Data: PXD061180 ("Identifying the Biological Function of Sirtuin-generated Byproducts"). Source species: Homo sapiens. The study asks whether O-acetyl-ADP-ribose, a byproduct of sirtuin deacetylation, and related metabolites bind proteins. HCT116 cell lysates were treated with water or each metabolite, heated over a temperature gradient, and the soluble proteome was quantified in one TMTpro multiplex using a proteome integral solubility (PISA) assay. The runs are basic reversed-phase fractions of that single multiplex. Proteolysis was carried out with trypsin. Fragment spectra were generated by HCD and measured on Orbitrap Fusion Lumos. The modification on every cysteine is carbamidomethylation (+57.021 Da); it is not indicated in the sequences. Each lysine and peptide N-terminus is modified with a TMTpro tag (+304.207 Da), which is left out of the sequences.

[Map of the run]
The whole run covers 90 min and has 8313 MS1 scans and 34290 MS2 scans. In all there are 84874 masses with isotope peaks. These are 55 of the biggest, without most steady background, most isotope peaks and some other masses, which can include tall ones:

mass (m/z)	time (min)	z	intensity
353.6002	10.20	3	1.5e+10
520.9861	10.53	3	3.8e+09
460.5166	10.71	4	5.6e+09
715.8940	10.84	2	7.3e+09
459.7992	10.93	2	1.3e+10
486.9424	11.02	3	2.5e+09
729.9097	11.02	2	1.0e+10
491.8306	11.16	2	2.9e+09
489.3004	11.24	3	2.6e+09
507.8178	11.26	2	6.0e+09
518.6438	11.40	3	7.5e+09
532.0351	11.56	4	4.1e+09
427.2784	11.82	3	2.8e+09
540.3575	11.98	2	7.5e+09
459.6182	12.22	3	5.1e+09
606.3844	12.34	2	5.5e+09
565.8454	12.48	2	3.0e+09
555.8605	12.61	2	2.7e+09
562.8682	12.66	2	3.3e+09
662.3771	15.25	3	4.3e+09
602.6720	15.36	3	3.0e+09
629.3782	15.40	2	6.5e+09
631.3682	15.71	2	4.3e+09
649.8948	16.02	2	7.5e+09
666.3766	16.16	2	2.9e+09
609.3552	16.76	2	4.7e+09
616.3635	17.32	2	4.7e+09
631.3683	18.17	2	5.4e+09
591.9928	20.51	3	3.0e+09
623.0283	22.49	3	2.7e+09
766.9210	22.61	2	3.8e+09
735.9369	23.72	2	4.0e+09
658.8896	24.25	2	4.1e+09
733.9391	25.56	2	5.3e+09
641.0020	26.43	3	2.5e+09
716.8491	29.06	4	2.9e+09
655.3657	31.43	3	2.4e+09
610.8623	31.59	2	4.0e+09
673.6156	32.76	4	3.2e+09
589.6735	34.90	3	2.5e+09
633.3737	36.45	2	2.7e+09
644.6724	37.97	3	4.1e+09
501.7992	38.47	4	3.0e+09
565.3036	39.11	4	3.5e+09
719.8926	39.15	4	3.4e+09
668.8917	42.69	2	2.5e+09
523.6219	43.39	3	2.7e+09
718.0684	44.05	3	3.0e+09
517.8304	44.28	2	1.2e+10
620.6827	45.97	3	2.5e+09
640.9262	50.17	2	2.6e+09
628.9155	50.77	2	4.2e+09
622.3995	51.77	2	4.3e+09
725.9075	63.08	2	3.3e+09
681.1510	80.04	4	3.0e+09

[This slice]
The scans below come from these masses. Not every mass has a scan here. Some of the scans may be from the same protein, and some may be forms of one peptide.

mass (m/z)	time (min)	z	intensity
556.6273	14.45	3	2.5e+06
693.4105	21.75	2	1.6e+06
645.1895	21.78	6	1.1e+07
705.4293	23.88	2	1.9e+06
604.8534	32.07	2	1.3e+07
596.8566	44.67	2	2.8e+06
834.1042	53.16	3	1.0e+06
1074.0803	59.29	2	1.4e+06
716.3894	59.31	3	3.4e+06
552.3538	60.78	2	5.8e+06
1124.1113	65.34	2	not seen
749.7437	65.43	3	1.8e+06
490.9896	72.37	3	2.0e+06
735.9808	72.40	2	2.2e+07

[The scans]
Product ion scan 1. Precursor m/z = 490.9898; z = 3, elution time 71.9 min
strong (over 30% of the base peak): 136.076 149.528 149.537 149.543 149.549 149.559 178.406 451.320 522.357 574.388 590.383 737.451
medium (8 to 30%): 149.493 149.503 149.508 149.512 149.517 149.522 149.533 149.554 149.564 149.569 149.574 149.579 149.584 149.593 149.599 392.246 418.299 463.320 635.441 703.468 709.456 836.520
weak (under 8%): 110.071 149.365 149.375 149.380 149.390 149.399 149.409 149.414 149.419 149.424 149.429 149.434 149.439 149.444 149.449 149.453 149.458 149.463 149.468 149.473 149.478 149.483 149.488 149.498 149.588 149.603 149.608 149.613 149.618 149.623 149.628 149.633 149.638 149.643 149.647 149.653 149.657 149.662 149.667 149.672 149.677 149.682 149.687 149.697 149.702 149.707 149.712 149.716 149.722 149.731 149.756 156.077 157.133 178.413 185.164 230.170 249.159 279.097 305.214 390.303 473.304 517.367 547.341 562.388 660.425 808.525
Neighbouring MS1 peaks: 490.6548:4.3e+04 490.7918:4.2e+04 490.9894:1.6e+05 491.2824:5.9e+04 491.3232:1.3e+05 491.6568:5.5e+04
Proposed peptides:
- IVGYVLAK | 0.90
Peak annotations: {"y1 +K": 451.320, "y2 +A": 522.357, "y3 +L": 635.441, "b1 +I": 418.299, "b2 +V": 517.367, "b3 +G": 574.388, "b4 +Y": 737.451, "b5 +V": 836.520, "a1": 390.303, "a4": 709.456, "a5": 808.525, "Y immonium": 136.076, "whole tag": 305.214}

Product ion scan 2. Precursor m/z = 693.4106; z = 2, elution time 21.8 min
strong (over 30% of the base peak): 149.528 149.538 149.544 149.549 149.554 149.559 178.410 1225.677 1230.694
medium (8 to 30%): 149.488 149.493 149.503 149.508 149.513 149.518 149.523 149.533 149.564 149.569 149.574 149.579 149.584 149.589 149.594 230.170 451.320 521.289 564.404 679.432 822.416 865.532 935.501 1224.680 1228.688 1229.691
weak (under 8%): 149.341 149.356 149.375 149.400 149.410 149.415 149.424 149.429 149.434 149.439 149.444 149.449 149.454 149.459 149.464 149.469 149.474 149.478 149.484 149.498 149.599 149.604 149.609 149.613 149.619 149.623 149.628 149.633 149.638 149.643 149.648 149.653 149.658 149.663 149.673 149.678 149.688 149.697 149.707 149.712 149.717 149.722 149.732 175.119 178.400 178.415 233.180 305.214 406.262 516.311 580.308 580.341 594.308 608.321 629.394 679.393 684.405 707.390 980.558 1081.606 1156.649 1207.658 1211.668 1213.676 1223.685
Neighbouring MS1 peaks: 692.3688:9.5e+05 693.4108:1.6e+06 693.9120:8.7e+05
Proposed peptides:
- TDSVDLK | 0.90
Peak annotations: {"y1 +K": 451.320, "y2 +L": 564.404, "y3 +D": 679.432, "y5 +SV": 865.532, "y6 +D": 980.558, "b1 +T": 406.262, "b2 +D": 521.289, "b3 +S": 608.321, "b4 +V": 707.390, "b5 +D": 822.416, "b6 +L": 935.501, "a4": 679.393, "parent-H2O++": 684.405, "whole tag": 305.214}

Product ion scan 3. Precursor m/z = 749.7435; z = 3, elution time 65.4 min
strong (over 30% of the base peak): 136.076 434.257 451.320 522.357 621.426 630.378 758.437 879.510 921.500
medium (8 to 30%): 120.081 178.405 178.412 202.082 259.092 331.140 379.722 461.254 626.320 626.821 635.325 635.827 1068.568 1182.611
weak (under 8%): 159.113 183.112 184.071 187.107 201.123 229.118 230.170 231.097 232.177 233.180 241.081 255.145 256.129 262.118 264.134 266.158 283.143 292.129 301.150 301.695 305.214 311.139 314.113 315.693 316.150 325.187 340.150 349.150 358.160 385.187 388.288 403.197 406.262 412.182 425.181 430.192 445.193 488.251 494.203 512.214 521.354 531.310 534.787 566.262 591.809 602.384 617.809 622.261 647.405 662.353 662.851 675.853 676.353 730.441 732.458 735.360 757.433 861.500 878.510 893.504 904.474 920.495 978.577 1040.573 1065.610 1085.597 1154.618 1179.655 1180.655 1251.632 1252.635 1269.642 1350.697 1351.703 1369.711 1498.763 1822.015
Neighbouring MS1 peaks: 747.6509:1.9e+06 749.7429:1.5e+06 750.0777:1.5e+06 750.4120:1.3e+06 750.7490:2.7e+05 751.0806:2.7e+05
Proposed peptides:
- EPVQYFNSVEEVAK | 0.99
Peak annotations: {"y1 +K": 451.320, "y2 +A": 522.357, "y3 +V": 621.426, "y5 +EE": 879.510, "y6 +V": 978.577, "y7 +S": 1065.610, "y8 +N": 1179.655, "b1 +E": 434.257, "b2 +P": 531.310, "b3 +V": 630.378, "b4 +Q": 758.437, "b5 +Y": 921.500, "b6 +F": 1068.568, "b7 +N": 1182.611, "b8 +S": 1269.642, "y4-H2O": 732.458, "y5-H2O": 861.500, "b5-NH3": 904.474, "b8-H2O": 1251.632, "b9-H2O": 1350.697, "a1": 406.262, "a3": 602.384, "a4": 730.441, "a5": 893.504, "a6": 1040.573, "a7": 1154.618, "SV-CO internal": 159.113, "NS-H2O internal": 184.071, "SV internal": 187.107, "VE-CO internal": 201.123, "NS internal": 202.082, "VE internal": 229.118, "EE-CO internal": 231.097, "EE-H2O internal": 241.081, "EE internal": 259.092, "FN internal": 262.118, "QY-CO internal": 264.134, "YF-CO internal": 283.143, "QY internal": 292.129, "NSV internal": 301.150, "YF internal": 311.139, "SVE internal": 316.150, "PVQ internal": 325.187, "FNS-H2O internal": 331.140, "VEE-H2O internal": 340.150, "FNS internal": 349.150, "VEE internal": 358.160, "YFN internal": 425.181, "NSVE internal": 430.192, "SVEE internal": 445.193, "PVQY internal": 488.251, "YFNS internal": 512.214, "F immonium": 120.081, "Y immonium": 136.076, "whole tag": 305.214, "y8 isotope": 1180.655, "b8-H2O isotope": 1252.635, "b9-H2O isotope": 1351.703}

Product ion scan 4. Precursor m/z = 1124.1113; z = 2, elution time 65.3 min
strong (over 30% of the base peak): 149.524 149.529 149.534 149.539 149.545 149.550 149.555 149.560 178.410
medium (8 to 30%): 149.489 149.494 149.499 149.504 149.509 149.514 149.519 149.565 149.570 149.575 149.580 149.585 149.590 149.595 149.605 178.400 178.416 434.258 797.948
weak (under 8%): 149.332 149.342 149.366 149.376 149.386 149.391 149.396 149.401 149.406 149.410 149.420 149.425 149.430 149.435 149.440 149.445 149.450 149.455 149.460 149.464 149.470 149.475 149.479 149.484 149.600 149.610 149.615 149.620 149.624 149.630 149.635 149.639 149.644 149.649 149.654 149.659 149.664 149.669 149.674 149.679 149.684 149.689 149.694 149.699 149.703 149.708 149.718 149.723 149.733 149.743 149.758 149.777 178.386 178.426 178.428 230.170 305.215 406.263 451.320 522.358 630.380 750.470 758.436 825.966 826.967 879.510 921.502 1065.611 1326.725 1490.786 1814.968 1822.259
The same neutral mass as scan 3, at another charge and at about the same time. Shared peaks include scan 3's b1, b3, b4, b5, y1, y2, y5 and y7.
Proposed peptides:
- EPVQYFNSVEEVAK | 0.90
Peak annotations: {"y1 +K": 451.320, "y2 +A": 522.358, "y4 +EV": 750.470, "y5 +E": 879.510, "y7 +SV": 1065.611, "y9 +FN": 1326.725, "b1 +E": 434.258, "b3 +PV": 630.380, "b4 +Q": 758.436, "b5 +Y": 921.502, "a1": 406.263, "whole tag": 305.215}

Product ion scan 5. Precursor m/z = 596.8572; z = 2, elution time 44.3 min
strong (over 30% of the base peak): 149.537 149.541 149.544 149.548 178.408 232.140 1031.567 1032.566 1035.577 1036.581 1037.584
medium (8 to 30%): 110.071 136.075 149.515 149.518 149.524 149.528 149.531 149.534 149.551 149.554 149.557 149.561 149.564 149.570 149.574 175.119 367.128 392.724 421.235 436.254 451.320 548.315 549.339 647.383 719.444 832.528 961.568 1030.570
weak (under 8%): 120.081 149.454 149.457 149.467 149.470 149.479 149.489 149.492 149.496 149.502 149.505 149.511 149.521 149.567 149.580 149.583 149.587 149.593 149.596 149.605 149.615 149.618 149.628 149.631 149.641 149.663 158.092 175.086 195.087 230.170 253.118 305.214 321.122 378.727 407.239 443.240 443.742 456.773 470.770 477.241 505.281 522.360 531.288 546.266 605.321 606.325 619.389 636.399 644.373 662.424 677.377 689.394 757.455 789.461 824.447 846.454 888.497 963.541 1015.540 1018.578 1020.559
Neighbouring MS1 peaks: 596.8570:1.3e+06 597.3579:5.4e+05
Proposed peptides:
- MLLEINR | 0.90
Peak annotations: {"y1 +R": 175.119, "y4 +EIN": 531.288, "y5 +L": 644.373, "y6 +L": 757.455, "b1 +M": 436.254, "b2 +L": 549.339, "b3 +L": 662.424, "y1-NH3": 158.092, "whole tag": 305.214}

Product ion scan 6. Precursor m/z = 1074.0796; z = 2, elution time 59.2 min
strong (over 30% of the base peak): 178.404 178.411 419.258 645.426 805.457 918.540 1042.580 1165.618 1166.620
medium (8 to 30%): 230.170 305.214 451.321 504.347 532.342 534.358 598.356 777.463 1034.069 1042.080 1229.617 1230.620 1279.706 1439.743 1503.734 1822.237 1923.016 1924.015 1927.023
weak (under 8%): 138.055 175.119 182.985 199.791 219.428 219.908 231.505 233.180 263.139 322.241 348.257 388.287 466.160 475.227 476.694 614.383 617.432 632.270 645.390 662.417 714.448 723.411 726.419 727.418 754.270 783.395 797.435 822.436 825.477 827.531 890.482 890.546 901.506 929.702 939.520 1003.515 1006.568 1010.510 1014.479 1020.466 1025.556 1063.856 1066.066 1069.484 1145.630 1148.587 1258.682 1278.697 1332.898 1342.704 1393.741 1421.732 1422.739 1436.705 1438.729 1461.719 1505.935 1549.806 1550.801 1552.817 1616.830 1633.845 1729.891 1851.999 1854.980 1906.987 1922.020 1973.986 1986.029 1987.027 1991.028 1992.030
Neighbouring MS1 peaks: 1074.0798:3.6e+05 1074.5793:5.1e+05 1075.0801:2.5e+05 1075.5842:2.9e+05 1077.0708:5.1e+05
Proposed peptides:
- NLLCLPENYQM(ox)K | 0.99
Peak annotations: {"y1 +K": 451.321, "y2 +M(ox)": 598.356, "y3 +Q": 726.419, "y5 +NY": 1003.515, "y7 +PE": 1229.617, "y8 +L": 1342.704, "b1 +N": 419.258, "b2 +L": 532.342, "b3 +L": 645.426, "b4 +C": 805.457, "b5 +L": 918.540, "b8 +PEN": 1258.682, "b9 +Y": 1421.732, "b10 +Q": 1549.806, "y2-CH4SO": 534.358, "y3-CH4SO": 662.417, "y4-CH4SO": 825.477, "y5-CH4SO": 939.520, "y7-CH4SO": 1165.618, "y8-CH4SO": 1278.697, "y9-CH4SO": 1438.729, "a2": 504.347, "a3": 617.432, "a4": 777.463, "a5": 890.546, "a9": 1393.741, "parent-CH4SO++": 1042.080, "PENYQ internal": 632.270, "whole tag": 305.214, "y7-CH4SO isotope": 1166.620, "y7 isotope": 1230.620, "y8-CH4SO isotope": 1279.706, "b10 isotope": 1550.801}

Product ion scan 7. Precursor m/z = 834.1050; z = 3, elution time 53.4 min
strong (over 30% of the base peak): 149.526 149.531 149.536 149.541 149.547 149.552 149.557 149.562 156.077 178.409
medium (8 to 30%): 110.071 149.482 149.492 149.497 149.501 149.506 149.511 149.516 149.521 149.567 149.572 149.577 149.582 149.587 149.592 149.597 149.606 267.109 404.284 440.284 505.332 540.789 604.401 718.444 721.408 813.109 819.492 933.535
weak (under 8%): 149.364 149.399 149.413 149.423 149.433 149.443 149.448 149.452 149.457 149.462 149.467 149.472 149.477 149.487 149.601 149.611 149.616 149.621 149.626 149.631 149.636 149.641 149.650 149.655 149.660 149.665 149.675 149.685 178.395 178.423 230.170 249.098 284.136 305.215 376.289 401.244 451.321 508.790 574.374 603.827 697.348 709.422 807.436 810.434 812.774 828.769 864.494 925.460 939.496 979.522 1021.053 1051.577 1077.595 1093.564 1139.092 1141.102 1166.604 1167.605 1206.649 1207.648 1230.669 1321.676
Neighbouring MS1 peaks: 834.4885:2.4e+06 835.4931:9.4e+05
Proposed peptides: no peptide assigned

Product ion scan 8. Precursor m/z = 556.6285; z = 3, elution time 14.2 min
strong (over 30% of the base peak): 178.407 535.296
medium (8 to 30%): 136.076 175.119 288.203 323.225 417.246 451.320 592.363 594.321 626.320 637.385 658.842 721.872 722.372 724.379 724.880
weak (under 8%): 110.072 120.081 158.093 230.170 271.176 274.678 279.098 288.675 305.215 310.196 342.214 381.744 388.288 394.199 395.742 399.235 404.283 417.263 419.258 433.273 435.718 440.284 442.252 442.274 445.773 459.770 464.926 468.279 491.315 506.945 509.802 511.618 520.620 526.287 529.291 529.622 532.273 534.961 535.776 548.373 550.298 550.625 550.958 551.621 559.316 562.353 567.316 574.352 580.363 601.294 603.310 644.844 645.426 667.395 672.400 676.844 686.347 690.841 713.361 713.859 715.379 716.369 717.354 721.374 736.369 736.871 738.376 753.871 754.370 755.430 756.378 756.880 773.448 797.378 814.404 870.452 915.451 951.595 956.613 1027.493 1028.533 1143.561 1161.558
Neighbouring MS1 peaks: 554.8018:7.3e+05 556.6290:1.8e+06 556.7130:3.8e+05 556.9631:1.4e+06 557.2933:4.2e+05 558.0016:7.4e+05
Proposed peptides:
- RDLTQM(ox)ADELR | 0.99
Peak annotations: {"y1 +R": 175.119, "y2 +L": 288.203, "y3 +E": 417.246, "y4 +D": 532.273, "y5 +A": 603.310, "b2++ +RD": 288.675, "b4++ +LT": 395.742, "b5++ +Q": 459.770, "b8++ +M(ox)AD": 626.320, "b9++ +E": 690.841, "y1-NH3": 158.093, "y2-NH3": 271.176, "y3-H2O": 399.235, "y6-CH4SO": 686.347, "y7-CH4SO": 814.404, "y8-CH4SO": 915.451, "y9-CH4SO": 1028.533, "y10-CH4SO": 1143.561, "b2-NH3": 559.316, "b3-NH3": 672.400, "b4-NH3": 773.448, "b10-H2O++": 738.376, "parent-CH4SO+++": 535.296, "parent-H2O+++": 550.625, "parent-NH3+++": 550.958, "whole tag": 305.215}

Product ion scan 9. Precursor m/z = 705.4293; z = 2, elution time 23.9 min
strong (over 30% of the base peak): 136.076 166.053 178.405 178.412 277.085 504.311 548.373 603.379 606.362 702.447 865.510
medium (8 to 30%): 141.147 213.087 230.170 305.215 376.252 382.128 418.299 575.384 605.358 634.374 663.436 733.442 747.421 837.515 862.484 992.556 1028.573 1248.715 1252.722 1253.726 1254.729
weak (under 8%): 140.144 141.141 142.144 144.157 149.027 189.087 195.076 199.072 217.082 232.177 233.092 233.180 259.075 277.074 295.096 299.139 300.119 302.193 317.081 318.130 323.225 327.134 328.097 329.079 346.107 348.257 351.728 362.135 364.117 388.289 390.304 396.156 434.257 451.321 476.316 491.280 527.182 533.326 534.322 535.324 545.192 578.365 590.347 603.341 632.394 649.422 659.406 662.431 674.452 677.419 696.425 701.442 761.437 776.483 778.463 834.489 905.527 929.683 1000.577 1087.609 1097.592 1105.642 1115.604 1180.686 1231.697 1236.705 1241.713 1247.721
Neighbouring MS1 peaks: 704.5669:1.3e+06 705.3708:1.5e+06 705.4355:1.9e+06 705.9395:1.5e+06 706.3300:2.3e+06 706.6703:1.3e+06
Proposed peptides:
- ISEVEPK | 0.90
Peak annotations: {"y1 +K": 451.321, "y2 +P": 548.373, "y3 +E": 677.419, "y4 +V": 776.483, "y5 +E": 905.527, "y6 +S": 992.556, "b1 +I": 418.299, "b3 +SE": 634.374, "b4 +V": 733.442, "b5 +E": 862.484, "y3-H2O": 659.406, "a1": 390.304, "a5": 834.489, "parent-H2O++": 696.425, "whole tag": 305.215}

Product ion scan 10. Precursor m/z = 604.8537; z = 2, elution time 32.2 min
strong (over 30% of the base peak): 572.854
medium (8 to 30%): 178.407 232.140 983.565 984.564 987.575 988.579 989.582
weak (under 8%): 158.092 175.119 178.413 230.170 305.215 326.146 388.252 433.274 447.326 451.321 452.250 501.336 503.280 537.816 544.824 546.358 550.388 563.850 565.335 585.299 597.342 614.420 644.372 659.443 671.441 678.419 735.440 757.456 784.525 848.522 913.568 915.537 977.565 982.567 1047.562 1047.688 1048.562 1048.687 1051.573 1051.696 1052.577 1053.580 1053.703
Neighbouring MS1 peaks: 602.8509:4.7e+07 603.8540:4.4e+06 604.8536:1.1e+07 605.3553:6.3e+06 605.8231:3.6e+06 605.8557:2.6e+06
Relative to scan 5, the neutral mass is about 15.99 Da heavier. Recurring here: scan 5's y1, y5 and y6. Moved by the same mass: scan 5's b1 to 452.250, b2 to 565.335, b3 to 678.419.
Proposed peptides:
- M(ox)LLEINR | 0.90
Peak annotations: {"y1 +R": 175.119, "y5": 644.372, "y6 +L": 757.456, "b1 +M(ox)": 452.250, "b2 +L": 565.335, "b3 +L": 678.419, "y1-NH3": 158.092, "b2-CH4SO": 501.336, "b3-CH4SO": 614.420, "parent-CH4SO++": 572.854, "whole tag": 305.215}

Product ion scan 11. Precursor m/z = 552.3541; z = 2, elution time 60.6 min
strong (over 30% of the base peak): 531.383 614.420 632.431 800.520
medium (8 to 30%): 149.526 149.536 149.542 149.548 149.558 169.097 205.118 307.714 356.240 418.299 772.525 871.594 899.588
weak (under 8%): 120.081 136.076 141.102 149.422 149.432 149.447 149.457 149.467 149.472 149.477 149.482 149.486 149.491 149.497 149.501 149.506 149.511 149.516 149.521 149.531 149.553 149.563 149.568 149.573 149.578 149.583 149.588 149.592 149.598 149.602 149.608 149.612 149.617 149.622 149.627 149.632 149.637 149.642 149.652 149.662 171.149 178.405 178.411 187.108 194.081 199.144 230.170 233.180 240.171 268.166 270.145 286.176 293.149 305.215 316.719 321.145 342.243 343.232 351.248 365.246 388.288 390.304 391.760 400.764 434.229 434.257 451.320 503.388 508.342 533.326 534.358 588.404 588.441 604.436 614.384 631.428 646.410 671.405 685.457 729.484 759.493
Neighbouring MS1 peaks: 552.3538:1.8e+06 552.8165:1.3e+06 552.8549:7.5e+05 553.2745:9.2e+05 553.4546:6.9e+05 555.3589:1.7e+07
Proposed peptides:
- LITPAVVS | 0.98
Peak annotations: {"y2 +VS": 205.118, "b1 +L": 418.299, "b2 +I": 531.383, "b3 +T": 632.431, "b4 +P": 729.484, "b5 +A": 800.520, "b6 +V": 899.588, "y2-H2O": 187.108, "y3-H2O": 286.176, "b3-H2O": 614.420, "a1": 390.304, "a2": 503.388, "a3": 604.436, "a5": 772.525, "a6": 871.594, "PA-CO internal": 141.102, "PA internal": 169.097, "VV-CO internal": 171.149, "VV internal": 199.144, "PAV internal": 268.166, "TPA internal": 270.145, "whole tag": 305.215}

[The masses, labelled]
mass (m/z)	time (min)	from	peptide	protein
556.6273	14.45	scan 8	RDLTQM(ox)ADELR	NAA10
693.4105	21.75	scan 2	TDSVDLK	GAREM1
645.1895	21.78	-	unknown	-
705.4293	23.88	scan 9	ISEVEPK	NAA10 (or a close relative)
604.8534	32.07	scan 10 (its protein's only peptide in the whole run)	M(ox)LLEINR	IQCB1 (rests on one peptide)
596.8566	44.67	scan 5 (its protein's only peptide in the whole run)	MLLEINR	IQCB1 (rests on one peptide)
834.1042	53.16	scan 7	unknown	-
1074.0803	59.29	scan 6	NLLCLPENYQM(ox)K	NAA10 (or a close relative)
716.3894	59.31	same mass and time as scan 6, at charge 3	NLLCLPENYQM(ox)K	NAA10 (or a close relative)
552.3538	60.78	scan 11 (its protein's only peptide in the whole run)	LITPAVVS	RPS25 (rests on one peptide)
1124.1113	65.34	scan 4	EPVQYFNSVEEVAK	GAREM1
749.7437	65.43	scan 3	EPVQYFNSVEEVAK	GAREM1
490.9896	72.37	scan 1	IVGYVLAK	NAA10 (or a close relative)
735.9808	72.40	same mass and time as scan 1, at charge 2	IVGYVLAK	NAA10 (or a close relative)

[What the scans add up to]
- Scans 1, 6, 8 and 9: 4 peptides of N-alpha-acetyltransferase 10 (NAA10, P41227). These scans cover residues 18-29, 52-59, 130-136 and 149-159 of its 235 residues. 3 of the peptides could also come from a close relative.
- Scans 2, 3 and 4: 2 peptides of GRB2-associated and regulator of MAPK protein 1 (GAREM1, Q9H706). These scans cover residues 101-114 and 603-609 of its 876 residues.